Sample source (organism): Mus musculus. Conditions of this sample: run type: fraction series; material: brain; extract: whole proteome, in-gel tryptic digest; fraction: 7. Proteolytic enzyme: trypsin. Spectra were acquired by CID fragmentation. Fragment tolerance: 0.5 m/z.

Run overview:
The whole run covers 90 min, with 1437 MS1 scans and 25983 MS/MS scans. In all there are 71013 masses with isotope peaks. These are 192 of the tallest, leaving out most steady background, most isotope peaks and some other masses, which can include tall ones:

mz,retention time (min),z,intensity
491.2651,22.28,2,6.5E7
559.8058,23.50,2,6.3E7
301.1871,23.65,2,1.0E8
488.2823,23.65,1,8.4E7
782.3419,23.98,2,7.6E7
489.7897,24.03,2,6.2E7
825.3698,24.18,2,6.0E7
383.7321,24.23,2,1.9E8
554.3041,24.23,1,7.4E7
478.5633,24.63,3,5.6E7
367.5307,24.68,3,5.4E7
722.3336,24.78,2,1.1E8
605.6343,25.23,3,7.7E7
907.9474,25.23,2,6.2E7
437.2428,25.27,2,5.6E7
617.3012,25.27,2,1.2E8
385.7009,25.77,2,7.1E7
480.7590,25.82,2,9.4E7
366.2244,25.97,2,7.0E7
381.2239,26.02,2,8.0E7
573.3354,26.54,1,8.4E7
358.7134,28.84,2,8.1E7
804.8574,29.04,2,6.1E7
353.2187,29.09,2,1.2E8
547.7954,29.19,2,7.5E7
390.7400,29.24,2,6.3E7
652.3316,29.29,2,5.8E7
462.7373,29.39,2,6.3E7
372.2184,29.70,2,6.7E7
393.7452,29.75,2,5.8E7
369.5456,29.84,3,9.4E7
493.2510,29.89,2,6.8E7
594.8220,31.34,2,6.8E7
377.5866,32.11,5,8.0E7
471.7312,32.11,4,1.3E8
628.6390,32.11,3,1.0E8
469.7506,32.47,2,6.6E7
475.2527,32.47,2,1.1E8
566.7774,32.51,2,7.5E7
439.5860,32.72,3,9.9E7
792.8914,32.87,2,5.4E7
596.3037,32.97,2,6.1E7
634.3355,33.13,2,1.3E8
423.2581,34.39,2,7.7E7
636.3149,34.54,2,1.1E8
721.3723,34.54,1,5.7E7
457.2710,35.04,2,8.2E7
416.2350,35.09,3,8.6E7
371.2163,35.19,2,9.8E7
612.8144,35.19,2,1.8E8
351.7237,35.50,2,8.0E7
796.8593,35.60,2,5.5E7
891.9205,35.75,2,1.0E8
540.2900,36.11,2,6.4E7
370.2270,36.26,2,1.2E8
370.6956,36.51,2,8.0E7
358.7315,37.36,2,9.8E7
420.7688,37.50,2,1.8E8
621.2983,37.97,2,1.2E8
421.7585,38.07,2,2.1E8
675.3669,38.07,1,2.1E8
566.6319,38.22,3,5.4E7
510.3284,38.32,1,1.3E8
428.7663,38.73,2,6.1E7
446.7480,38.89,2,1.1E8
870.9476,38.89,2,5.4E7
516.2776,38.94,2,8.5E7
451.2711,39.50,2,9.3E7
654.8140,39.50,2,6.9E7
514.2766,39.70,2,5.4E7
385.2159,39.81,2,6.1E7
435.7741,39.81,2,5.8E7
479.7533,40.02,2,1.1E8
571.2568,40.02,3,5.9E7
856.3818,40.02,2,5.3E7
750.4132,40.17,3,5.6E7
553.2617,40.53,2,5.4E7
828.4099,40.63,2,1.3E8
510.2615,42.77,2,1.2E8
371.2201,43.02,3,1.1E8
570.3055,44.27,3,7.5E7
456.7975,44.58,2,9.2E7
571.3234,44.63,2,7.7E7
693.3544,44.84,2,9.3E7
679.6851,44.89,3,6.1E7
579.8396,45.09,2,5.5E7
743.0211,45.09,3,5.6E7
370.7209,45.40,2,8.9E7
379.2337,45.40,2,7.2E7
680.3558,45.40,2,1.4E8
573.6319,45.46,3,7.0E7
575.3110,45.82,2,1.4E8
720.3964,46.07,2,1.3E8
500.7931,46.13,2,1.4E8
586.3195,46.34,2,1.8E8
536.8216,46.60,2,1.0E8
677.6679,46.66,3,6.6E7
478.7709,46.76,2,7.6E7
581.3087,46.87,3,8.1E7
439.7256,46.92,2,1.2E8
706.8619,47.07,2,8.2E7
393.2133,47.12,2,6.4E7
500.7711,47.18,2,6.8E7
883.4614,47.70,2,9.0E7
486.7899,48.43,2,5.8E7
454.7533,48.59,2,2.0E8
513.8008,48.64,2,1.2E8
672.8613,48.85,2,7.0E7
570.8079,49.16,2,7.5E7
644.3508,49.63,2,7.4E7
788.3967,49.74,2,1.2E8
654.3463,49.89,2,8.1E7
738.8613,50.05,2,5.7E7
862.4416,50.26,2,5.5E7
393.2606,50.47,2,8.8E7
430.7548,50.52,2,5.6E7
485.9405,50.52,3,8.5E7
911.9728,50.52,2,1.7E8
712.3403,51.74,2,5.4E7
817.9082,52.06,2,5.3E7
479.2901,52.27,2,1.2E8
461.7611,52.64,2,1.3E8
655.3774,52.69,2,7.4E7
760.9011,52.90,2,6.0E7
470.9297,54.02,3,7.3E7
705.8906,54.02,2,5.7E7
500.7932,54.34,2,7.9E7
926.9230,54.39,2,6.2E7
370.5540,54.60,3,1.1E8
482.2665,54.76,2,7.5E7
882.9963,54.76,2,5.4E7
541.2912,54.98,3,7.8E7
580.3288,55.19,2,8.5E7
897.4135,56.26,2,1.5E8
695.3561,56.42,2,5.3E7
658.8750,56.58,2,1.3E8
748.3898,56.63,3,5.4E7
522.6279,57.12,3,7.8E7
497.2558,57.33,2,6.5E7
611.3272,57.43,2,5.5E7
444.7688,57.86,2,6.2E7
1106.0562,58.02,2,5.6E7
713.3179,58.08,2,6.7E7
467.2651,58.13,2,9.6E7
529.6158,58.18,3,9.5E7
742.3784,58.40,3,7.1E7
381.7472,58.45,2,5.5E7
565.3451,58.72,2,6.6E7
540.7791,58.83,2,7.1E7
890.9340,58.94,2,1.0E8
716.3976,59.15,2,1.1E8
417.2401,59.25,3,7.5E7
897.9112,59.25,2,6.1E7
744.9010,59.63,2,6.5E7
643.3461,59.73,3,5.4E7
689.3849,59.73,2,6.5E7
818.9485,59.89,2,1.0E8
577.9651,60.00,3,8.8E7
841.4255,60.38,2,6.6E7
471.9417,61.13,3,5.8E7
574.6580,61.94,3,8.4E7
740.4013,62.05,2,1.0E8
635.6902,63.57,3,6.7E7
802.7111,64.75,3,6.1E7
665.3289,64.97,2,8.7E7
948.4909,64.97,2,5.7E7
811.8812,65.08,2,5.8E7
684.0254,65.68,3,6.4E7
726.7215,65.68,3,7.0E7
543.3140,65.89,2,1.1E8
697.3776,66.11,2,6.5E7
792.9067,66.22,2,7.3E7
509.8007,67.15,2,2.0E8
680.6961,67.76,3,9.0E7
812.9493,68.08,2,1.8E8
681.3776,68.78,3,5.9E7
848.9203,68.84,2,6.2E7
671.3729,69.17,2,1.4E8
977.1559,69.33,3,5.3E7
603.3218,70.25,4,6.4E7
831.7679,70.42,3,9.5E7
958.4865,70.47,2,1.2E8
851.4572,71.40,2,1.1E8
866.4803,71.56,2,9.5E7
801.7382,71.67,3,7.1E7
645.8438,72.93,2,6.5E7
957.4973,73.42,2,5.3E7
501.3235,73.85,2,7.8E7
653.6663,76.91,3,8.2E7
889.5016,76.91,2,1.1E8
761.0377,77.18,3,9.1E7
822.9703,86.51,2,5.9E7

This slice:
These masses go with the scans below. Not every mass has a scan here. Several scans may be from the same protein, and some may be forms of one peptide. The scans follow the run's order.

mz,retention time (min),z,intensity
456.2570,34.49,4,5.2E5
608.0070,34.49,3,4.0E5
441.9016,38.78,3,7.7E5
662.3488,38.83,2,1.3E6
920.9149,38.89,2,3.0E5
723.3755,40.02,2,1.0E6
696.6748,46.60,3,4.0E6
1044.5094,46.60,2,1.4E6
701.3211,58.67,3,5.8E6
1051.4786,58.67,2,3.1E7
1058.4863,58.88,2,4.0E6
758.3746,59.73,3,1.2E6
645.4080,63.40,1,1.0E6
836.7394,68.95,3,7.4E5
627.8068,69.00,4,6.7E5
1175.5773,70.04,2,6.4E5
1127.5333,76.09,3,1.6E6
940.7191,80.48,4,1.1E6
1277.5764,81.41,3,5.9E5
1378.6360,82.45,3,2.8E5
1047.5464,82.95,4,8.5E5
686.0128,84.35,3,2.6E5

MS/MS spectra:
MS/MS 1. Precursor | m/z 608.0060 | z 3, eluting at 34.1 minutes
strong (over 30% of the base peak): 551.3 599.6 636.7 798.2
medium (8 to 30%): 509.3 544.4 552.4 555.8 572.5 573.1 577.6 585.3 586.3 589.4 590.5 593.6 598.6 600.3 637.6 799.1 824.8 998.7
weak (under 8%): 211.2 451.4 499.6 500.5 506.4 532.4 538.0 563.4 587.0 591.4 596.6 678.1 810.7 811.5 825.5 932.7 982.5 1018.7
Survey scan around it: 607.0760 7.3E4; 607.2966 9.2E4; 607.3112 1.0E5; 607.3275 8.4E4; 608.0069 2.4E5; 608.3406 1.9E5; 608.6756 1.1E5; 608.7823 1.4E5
Ions assigned:
- y10, 1018.7
- y15^2, 798.2
- b5, 551.3
- b9, 998.7
- b13^2, 678.1
- y6 or y12^2, 636.7
- b16^2 or y8, 824.8
- b5+i, 552.4
Proposed sequence: ARPPEPRPPSTPAPPVR (confidence 99%)
Protein: Protein Shroom2 (Shroom2, A2ALU4)

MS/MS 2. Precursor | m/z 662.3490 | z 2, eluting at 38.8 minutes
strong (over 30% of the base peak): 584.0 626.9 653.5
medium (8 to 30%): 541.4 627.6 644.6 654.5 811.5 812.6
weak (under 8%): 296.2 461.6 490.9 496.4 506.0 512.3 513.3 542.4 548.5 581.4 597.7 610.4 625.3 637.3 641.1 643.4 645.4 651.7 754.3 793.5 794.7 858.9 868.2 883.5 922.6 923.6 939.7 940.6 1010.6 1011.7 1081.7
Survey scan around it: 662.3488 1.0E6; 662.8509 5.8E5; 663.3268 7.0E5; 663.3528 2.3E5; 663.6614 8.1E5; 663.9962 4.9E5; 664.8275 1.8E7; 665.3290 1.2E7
Ions assigned:
- y4, 512.3
- y5 +L, 625.3
- y6 +E, 754.3
- y7 +G, 811.5
- y8 +Q, 939.7
- y9 +A, 1010.6
- y9^2, 506.0
- y10 +A, 1081.7
- y10^2, 541.4
- y7-H2O, 793.5
- y8-NH3, 922.6
- b3-H2O, 296.2
- b5-NH3, 496.4
- precursor-H2O^2, 653.5
- y8-NH3+i, 923.6
- y8+i, 940.6
- y9+i, 1011.7
Proposed sequence: ELAAQGELDLHK (confidence 99%)
Protein: Dual specificity calcium/calmodulin-dependent 3',5'-cyclic nucleotide phosphodiesterase 1A (Pde1a, Q61481)

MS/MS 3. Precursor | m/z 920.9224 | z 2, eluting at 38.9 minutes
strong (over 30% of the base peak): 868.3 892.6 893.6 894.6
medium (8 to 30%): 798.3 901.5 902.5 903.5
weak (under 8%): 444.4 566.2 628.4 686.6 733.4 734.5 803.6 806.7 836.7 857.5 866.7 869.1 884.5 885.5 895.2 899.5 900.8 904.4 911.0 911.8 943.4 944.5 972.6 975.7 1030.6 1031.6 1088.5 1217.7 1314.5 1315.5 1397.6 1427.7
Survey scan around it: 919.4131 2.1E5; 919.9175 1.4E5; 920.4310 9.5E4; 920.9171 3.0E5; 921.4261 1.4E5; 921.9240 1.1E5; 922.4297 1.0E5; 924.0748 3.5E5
Ions assigned:
- y4, 444.4
- y6 +PS, 628.4
- y9 +DDN, 972.6
- y12 +NN[Deamidated]L, 1314.5
- y13 +L, 1427.7
- b13, 1397.6
- y15-H2O^2 or y15-NH3^2, 798.3
- y12+i, 1315.5
Proposed sequence: VENALNN[Deamidated]LDDNPSPGDR (confidence 35%); else VENALN[Deamidated]NLDDNPSPGDR (confidence 35%)
Localization is not certain.
Protein: Protein Shroom2 (Shroom2, A2ALU4), if the peptide is right

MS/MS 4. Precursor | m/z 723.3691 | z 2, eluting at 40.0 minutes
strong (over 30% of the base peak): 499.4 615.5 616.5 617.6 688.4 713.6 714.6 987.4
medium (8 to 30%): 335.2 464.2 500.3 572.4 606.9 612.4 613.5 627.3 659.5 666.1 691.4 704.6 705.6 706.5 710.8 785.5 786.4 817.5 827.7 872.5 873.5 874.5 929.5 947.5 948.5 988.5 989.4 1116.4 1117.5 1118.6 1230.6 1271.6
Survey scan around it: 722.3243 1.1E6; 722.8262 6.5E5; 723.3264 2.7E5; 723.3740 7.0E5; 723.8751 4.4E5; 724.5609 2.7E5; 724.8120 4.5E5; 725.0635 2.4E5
Ions assigned:
- y5, 499.4
- y6 +L, 612.4
- y8 +SQ, 827.7
- y12^2, 617.6
- b9, 947.5
- b13, 1271.6
- b7-H2O, 688.4
- b8-NH3, 817.5
- b9-H2O, 929.5
- y5+i, 500.3
- y6+i, 613.5
- b9+i, 948.5
Proposed sequence: VLSGDM[Oxidation]SQLPAGVR (confidence 90%)
Protein: Phosphoenolpyruvate carboxykinase [GTP], mitochondrial (Pck2, Q8BH04)

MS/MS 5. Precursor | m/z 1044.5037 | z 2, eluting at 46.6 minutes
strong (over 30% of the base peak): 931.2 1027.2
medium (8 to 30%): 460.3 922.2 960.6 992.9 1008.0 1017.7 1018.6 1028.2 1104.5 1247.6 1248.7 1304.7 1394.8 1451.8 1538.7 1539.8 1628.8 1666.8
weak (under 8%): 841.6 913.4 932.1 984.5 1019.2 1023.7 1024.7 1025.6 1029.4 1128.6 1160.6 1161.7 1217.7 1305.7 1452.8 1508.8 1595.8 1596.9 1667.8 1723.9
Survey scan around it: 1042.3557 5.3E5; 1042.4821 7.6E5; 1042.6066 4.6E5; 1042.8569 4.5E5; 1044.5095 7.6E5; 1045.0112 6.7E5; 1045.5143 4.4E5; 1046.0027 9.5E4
Ions assigned:
- y9, 1128.6
- b9, 960.6
- b11 +EK, 1217.7
- b12 +S, 1304.7
- b13 +F, 1451.8
- b14 +S, 1538.7
- y14-H2O, 1595.8
- b8-H2O, 841.6
- b12+i, 1305.7
- b13+i, 1452.8
- b14+i, 1539.8
Proposed sequence: M[Oxidation]EPTAQGQTEKSFSYVIR (confidence 90%)
Protein: Predicted gene 1043 (Gm1043, A0A338P719)

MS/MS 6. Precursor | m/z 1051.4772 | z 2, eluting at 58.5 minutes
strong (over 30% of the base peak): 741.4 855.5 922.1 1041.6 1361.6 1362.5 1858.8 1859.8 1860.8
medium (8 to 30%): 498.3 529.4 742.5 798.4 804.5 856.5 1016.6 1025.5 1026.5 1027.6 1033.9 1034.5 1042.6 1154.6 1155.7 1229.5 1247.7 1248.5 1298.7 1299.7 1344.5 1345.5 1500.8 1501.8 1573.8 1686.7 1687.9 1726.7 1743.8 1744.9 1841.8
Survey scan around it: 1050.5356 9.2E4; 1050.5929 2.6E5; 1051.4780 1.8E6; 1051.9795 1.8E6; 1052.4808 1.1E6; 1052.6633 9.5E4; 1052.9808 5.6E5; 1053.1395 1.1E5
Ions assigned:
- y5, 529.4
- y7 +PD, 741.4
- y8 +N, 855.5
- y9 +W, 1041.6
- y10 +I, 1154.6
- y12 +GS, 1298.7
- y14 +SD, 1500.8
- y16 +GE, 1686.7
- y18^2 +GV, 922.1
- b8, 804.5
- b12, 1247.7
- b13 +N, 1361.6
- b15 +PD, 1573.8
- b17 +GI, 1743.8
- b18 +D, 1858.8
- b12-H2O, 1229.5
- b13-NH3, 1344.5
- b17-NH3, 1726.7
- b18-NH3, 1841.8
- y7+i, 742.5
- y8+i, 856.5
- y10+i, 1155.7
- b12+i, 1248.5
- y12+i, 1299.7
- b13-NH3+i, 1345.5
- b13+i, 1362.5
- y14+i, 1501.8
- y16+i, 1687.9
- b17+i, 1744.9
- b18+i, 1859.8
Proposed sequence: C[Carbamidomethyl]VGVGESDGSIWNPDGIDPK (confidence 99%)
Protein: Glutamate dehydrogenase 1, mitochondrial (Glud1, P26443)

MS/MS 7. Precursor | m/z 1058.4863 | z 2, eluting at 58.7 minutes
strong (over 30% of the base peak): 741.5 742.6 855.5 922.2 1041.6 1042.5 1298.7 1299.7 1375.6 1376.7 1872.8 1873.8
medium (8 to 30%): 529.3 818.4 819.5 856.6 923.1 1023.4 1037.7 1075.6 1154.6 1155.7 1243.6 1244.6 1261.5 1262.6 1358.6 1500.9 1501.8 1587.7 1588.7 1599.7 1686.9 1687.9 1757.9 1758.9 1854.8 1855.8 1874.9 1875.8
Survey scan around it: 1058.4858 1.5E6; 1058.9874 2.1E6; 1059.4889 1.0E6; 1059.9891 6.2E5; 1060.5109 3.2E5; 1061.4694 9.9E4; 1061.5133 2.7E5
Against scan 6, the neutral mass is about 14.02 Da heavier. Shared peaks include that scan's y7, y8, y9, y10, y12, y14, y16 and y18^2. Moved by the same mass: scan 6's b8 to 818.4, b12 to 1261.5, b13 to 1375.6, b15 to 1587.7, b17 to 1757.9.
Ions assigned:
- y5, 529.3
- y7 +PD, 741.5
- y8 +N, 855.5
- y9 +W, 1041.6
- y10 +I, 1154.6
- y12 +GS, 1298.7
- y14 +SD, 1500.9
- y16 +GE, 1686.9
- y18^2 +GV, 922.2
- b8, 818.4
- b11 +GSI, 1075.6
- b12 +W, 1261.5
- b13 +N, 1375.6
- b15 +PD, 1587.7
- b17 +GI, 1757.9
- b18 +D, 1872.8
- b12-H2O, 1243.6
- b13-NH3, 1358.6
- b18-H2O, 1854.8
- y7+i, 742.6
- y8+i, 856.6
- y9+i, 1042.5
- y10+i, 1155.7
- b12-H2O+i, 1244.6
- b12+i, 1262.6
- y12+i, 1299.7
- b13+i, 1376.7
- y14+i, 1501.8
- b15+i, 1588.7
- y16+i, 1687.9
- b17+i, 1758.9
- b18-H2O+i, 1855.8
- b18+i, 1873.8
Proposed sequence: C[Propionamide]VGVGESDGSIWNPDGIDPK (confidence 70%)
Protein: Glutamate dehydrogenase 1, mitochondrial (Glud1, P26443), if the peptide is right

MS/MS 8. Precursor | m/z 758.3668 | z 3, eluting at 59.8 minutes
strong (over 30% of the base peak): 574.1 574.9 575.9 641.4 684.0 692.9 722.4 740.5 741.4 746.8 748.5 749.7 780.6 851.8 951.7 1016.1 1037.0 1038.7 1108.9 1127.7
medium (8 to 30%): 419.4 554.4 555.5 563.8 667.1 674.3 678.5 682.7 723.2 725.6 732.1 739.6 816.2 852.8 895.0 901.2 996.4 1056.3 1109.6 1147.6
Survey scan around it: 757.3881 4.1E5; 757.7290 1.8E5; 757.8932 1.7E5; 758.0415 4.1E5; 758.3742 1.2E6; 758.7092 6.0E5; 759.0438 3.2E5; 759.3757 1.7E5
Ions assigned:
- y6, 748.5
- y10^2, 574.1
- y13^2 +HQ[Deamidated]F, 780.6
- y14^2 +A, 816.2
- y15^2 +A, 851.8
- y16^2 +V, 901.2
- y17^2 +T, 951.7
- y18^2 +E, 1016.1
- b10, 1127.7
- b5-H2O, 554.4
- b10-H2O, 1109.6
Proposed sequence: ELETVAAHQ[Deamidated]FPDVSFSMVHK (confidence 30%)
Protein: BOS complex subunit NCLN (Ncln, Q8VCM8), if the peptide is right

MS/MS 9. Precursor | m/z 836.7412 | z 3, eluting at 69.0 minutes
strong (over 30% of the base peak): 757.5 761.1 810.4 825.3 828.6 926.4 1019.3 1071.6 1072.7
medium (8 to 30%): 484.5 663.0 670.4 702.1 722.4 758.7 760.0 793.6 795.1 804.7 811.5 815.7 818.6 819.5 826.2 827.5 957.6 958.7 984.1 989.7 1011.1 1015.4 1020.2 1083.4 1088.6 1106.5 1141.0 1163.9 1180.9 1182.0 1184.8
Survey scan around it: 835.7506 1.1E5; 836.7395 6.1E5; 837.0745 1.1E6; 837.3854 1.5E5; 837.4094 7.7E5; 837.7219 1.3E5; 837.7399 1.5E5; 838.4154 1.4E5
Ions assigned:
- y4, 484.5
- y6 +GE, 670.4
- y7 +S, 757.5
- y8 +A, 828.6
- y9 +E, 957.6
- y10 +N, 1071.6
- y11 +L, 1184.8
- y13^2 +FA, 702.1
- y17^2, 926.4
- y18^2 +W, 1019.3
- y19^2 +K, 1083.4
- y20^2 +D, 1141.0
- y20^3, 761.1
- b9, 1106.5
- b11^2 +FA, 663.0
- b8-H2O, 989.7
- b9-H2O, 1088.6
- b19-H2O^2, 1072.7
- y7+i, 758.7
- y9+i, 958.7
Proposed sequence: EVDKWSFDVFALNEASGEHSLK (confidence 99%)
Protein: Dual specificity calcium/calmodulin-dependent 3',5'-cyclic nucleotide phosphodiesterase 1A (Pde1a, Q61481)

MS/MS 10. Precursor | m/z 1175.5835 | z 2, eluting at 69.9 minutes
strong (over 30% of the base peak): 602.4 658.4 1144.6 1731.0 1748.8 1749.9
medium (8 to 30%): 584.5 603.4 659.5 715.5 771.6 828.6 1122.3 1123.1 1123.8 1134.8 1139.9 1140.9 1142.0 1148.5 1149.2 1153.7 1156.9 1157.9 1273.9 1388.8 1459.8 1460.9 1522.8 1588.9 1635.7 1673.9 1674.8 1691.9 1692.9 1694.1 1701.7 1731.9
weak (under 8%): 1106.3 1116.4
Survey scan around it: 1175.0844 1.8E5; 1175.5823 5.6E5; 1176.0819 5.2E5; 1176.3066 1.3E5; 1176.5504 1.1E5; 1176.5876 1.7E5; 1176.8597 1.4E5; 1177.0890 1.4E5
Ions assigned:
- y6, 602.4
- y7 +I, 715.5
- y8 +L, 828.6
- y12, 1388.8
- y13 +A, 1459.8
- y14 +E, 1588.9
- y15 +L, 1701.7
- b10, 1134.8
- b13 +C[Carbamidomethyl]DI, 1522.8
- b14 +L, 1635.7
- b15 +I, 1748.8
- y6-H2O, 584.5
- b10-H2O, 1116.4
- b15-H2O, 1731.0
- y6+i, 603.4
- y13+i, 1460.9
- b15-H2O+i, 1731.9
- b15+i, 1749.9
Proposed sequence: VYEGSILEAD[Carbamidomethyl]C[Carbamidomethyl]DILIPAASEK (confidence 30%); else VYEGSILEADC[Carbamidomethyl]D[Carbamidomethyl]ILIPAASEK (confidence 10%)
Localization is not certain.
Protein: Glutamate dehydrogenase 1, mitochondrial (Glud1, P26443), if the peptide is right

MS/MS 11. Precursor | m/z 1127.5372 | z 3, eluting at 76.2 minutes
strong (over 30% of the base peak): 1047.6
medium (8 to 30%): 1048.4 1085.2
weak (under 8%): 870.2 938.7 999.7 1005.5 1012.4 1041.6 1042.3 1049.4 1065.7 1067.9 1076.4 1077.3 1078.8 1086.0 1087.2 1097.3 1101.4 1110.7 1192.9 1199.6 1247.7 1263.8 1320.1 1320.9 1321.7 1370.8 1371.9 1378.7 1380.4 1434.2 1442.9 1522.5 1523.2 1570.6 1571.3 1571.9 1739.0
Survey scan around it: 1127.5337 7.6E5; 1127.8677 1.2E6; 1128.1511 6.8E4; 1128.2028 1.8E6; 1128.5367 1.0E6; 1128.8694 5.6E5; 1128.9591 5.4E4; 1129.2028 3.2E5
Ions assigned:
- y19^2, 1076.4
- y22^2 +EFV, 1263.8
- y23^2 +L, 1320.1
- y27^2, 1570.6
- y27^3, 1047.6
- y28^3 +L, 1085.2
Proposed sequence: AGLPC[Carbamidomethyl]QDLEFVQFHPTGIYGAGC[Propionamide]LITEGC[Carbamidomethyl]R (confidence 35%)
Protein: Succinate dehydrogenase [ubiquinone] flavoprotein subunit, mitochondrial (Sdha, Q8K2B3), if the peptide is right

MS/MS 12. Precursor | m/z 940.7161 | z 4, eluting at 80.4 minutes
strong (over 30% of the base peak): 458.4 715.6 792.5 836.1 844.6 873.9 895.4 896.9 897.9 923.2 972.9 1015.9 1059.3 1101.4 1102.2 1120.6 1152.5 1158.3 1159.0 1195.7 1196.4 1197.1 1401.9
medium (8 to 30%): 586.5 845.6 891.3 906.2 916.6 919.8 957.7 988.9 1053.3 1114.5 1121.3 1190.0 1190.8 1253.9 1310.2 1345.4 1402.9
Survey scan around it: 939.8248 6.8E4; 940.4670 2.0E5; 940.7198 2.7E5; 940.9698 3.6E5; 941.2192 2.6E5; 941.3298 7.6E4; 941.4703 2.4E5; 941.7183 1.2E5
Ions assigned:
- y4, 458.4
- y5 +Q, 586.5
- y6 +E, 715.6
- y7 +E, 844.6
- y8 +L, 957.7
- b18^2, 988.9
- b23^3, 836.1
- b24^3 +L, 873.9
- b25^2 +A, 1345.4
- b26^2 +L, 1401.9
- b27^3 +L, 972.9
- b31^3, 1120.6
- b32^3 +L, 1158.3
- b30^3 or b20-H2O^2, 1101.4
- y7+i, 845.6
Proposed sequence: SAHLC[Carbamidomethyl]QPEGIHIC[Carbamidomethyl]DGTEAENTAILALLEEQGLIR with an M+1 precursor (confidence 40%); else SAHLC[Carbamidomethyl]QPEGIHIC[Carbamidomethyl]DGTEAEN[Deamidated]TAILALLEEQGLIR (confidence 40%)
Protein: Phosphoenolpyruvate carboxykinase [GTP], mitochondrial (Pck2, Q8BH04)

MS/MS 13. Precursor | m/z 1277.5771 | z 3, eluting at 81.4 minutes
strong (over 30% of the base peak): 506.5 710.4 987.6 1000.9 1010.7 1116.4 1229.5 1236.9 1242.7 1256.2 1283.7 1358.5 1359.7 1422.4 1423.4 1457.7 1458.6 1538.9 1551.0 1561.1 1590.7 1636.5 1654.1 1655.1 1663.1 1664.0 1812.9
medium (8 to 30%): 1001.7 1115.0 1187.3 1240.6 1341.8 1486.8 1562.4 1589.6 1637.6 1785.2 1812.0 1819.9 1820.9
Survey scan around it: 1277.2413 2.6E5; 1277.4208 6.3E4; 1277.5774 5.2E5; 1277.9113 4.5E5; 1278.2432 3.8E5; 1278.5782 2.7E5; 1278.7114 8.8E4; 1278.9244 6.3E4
Ions assigned:
- y4, 506.5
- y6 +GM[Oxidation], 710.4
- y8 +NY, 987.6
- y9 +E, 1116.4
- y10 +L, 1229.5
- y12 +VE, 1457.7
- y16, 1812.0
- y21^2, 1187.3
- y26^2, 1486.8
- y27^2 +Q, 1551.0
- y29^2 +GD, 1636.5
- b13, 1458.6
- b18^2, 1010.7
- b23^2, 1236.9
- b28^2, 1561.1
- b30^2 +GM[Oxidation], 1663.1
- b32^2 +PF, 1785.2
- y11-NH3, 1341.8
- b18-H2O^2, 1001.7
- y11 or b25^2, 1358.5
- b14 or b29^2, 1589.6
- b16 or b33-H2O^2, 1819.9
Proposed sequence: GSDWLGDQDAIHYMTEQ[Deamidated]APASVVELENYGM[Oxidation]PFSR (confidence 35%); else GSDWLGDQDAIHYMTEQAPASVVELENYGM[Oxidation]PFSR with an M+1 precursor (confidence 10%); else GSDWLGDQ[Deamidated]DAIHYMTEQAPASVVELENYGM[Oxidation]PFSR (confidence 10%)
Protein: Succinate dehydrogenase [ubiquinone] flavoprotein subunit, mitochondrial (Sdha, Q8K2B3), if the peptide is right

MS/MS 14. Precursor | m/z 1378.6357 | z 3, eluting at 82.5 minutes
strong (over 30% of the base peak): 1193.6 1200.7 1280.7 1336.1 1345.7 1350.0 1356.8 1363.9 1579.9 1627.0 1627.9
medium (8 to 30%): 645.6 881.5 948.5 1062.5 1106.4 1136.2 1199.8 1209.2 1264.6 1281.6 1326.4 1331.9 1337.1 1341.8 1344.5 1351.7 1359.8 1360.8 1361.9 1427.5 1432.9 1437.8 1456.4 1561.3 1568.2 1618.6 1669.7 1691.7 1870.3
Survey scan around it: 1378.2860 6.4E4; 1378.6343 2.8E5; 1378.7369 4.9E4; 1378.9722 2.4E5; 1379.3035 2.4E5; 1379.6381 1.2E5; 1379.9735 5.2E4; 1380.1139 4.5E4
Ions assigned:
- y6, 645.6
- y11, 1106.4
- y12 +S, 1193.6
- y13 +S, 1280.7
- y16 +SLV, 1579.9
- y22^2, 1062.5
- y23^2 +F, 1136.2
- y25^2 +EQ, 1264.6
- y27^2 +AQ, 1363.9
- y32^2, 1627.0
- y33^2 +E, 1691.7
- y36^2 +DIQ, 1870.3
- b7, 881.5
- b26^2, 1427.5
- y32-H2O^2, 1618.6
- y13+i, 1281.6
Proposed sequence: MYTDIQEPMLNAAQEQFGGN[Deamidated]PFASLVSSSSSAEGTQPSR (confidence 45%); else MYTDIQEPMLNAAQEQFGGNPFASLVSSSSSAEGTQPSR with an M+1 precursor (confidence 5%)
Either deamidation, or the instrument picked a heavier isotope.
Protein: Ubiquilin-1 (Ubqln1, Q8R317), if the peptide is right

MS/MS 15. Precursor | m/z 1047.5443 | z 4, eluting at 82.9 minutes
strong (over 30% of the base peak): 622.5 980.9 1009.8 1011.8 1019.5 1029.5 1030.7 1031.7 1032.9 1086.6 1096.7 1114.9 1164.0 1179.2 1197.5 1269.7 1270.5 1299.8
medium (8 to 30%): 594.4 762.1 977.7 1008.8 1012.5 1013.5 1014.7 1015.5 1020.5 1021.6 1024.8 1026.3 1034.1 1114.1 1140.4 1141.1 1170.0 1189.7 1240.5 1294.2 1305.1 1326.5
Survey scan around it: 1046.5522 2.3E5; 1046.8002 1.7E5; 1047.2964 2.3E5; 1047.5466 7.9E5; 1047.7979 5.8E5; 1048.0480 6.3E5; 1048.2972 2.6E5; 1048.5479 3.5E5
Ions assigned:
- y5, 622.5
- y20^2, 1114.9
- y21^2 +E, 1179.2
- y23^2 +TK, 1294.2
- y30^3, 1096.7
- y31^3 +M, 1140.4
- y32^3 +A, 1164.0
- y35^3 +SET, 1269.7
- y37^3 +GI, 1326.5
- b10, 1013.5
- b19^2, 980.9
- b20^2 +P, 1029.5
- b29^3, 1026.3
- b34^3, 1189.7
- y18^2 or y28^3, 1009.8
Proposed sequence: LPGISETAMIFAGVDVTKEPIPVLPTVHYN[Deamidated]M[Oxidation]GGIPTNYK (confidence 35%); else LPGISETAMIFAGVDVTKEPIPVLPTVHYNM[Oxidation]GGIPTNYK with an M+1 precursor (confidence 20%)
Either deamidation, or the instrument picked a heavier isotope.
Protein: Succinate dehydrogenase [ubiquinone] flavoprotein subunit, mitochondrial (Sdha, Q8K2B3), if the peptide is right

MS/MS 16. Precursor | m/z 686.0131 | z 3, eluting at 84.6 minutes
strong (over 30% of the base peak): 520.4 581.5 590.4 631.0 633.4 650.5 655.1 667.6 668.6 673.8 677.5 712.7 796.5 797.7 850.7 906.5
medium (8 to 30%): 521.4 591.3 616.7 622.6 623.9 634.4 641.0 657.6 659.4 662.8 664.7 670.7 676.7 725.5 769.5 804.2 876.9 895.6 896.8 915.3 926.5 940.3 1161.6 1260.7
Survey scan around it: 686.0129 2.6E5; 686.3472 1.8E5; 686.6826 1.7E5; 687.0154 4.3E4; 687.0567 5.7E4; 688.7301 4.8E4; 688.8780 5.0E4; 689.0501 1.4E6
Ions assigned:
- y5, 633.4
- y6 +Y, 796.5
- y7 +V, 895.6
- y15^2, 850.7
- y16^2 +E, 915.3
- b11, 1161.6
- b11^2, 581.5
- b12 +V, 1260.7
- b12^2, 631.0
- b13^2 +Y, 712.7
- y4 or b4, 520.4
- y5+i, 634.4
Proposed sequence: NIEYAASVLEAVYIDETR (confidence 90%)
Protein: Dual specificity calcium/calmodulin-dependent 3',5'-cyclic nucleotide phosphodiesterase 1A (Pde1a, Q61481)

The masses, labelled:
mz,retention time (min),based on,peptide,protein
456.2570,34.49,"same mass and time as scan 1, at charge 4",ARPPEPRPPSTPAPPVR,Shroom2
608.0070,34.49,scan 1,ARPPEPRPPSTPAPPVR,Shroom2
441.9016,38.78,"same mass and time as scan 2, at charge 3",ELAAQGELDLHK,Pde1a
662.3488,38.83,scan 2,ELAAQGELDLHK,Pde1a
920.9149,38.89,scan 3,VENALNN[Deamidated]LDDNPSPGDR (only a guess),"Shroom2, if the peptide is right"
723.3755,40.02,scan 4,VLSGDM[Oxidation]SQLPAGVR,Pck2
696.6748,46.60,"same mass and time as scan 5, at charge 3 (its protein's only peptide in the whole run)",M[Oxidation]EPTAQGQTEKSFSYVIR,Predicted gene 1043 (A0A338P719) (rests on one peptide)
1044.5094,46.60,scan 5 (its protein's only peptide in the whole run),M[Oxidation]EPTAQGQTEKSFSYVIR,Predicted gene 1043 (A0A338P719) (rests on one peptide)
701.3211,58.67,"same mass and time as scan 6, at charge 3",C[Carbamidomethyl]VGVGESDGSIWNPDGIDPK,Glud1
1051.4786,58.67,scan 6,C[Carbamidomethyl]VGVGESDGSIWNPDGIDPK,Glud1
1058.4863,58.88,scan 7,C[Propionamide]VGVGESDGSIWNPDGIDPK (uncertain),"Glud1, if the peptide is right"
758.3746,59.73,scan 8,ELETVAAHQ[Deamidated]FPDVSFSMVHK (only a guess),"Ncln, if the peptide is right"
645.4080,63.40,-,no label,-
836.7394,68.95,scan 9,EVDKWSFDVFALNEASGEHSLK,Pde1a
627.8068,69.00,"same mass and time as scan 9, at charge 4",EVDKWSFDVFALNEASGEHSLK,Pde1a
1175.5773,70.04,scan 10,VYEGSILEAD[Carbamidomethyl]C[Carbamidomethyl]DILIPAASEK (only a guess),"Glud1, if the peptide is right"
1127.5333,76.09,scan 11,AGLPC[Carbamidomethyl]QDLEFVQFHPTGIYGAGC[Propionamide]LITEGC[Carbamidomethyl]R (only a guess),"Sdha, if the peptide is right"
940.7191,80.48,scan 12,SAHLC[Carbamidomethyl]QPEGIHIC[Carbamidomethyl]DGTEAENTAILALLEEQGLIR with an M+1 precursor (modification uncertain),Pck2
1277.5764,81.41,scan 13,GSDWLGDQDAIHYMTEQ[Deamidated]APASVVELENYGM[Oxidation]PFSR (only a guess),"Sdha, if the peptide is right"
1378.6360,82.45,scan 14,MYTDIQEPMLNAAQEQFGGN[Deamidated]PFASLVSSSSSAEGTQPSR (only a guess),"Ubqln1, if the peptide is right"
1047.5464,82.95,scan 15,LPGISETAMIFAGVDVTKEPIPVLPTVHYN[Deamidated]M[Oxidation]GGIPTNYK (only a guess),"Sdha, if the peptide is right"
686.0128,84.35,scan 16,NIEYAASVLEAVYIDETR,Pde1a

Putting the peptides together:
- Scans 2, 9 and 16: 3 peptides of Dual specificity calcium/calmodulin-dependent 3',5'-cyclic nucleotide phosphodiesterase 1A (Pde1a, Q61481). These scans cover residues 55-72, 156-177 and 517-528 of its 545 residues.
- Scans 4 and 12: 2 peptides of Phosphoenolpyruvate carboxykinase [GTP], mitochondrial (Pck2, Q8BH04). These scans cover residues 32-45 and 51-84 of its 640 residues.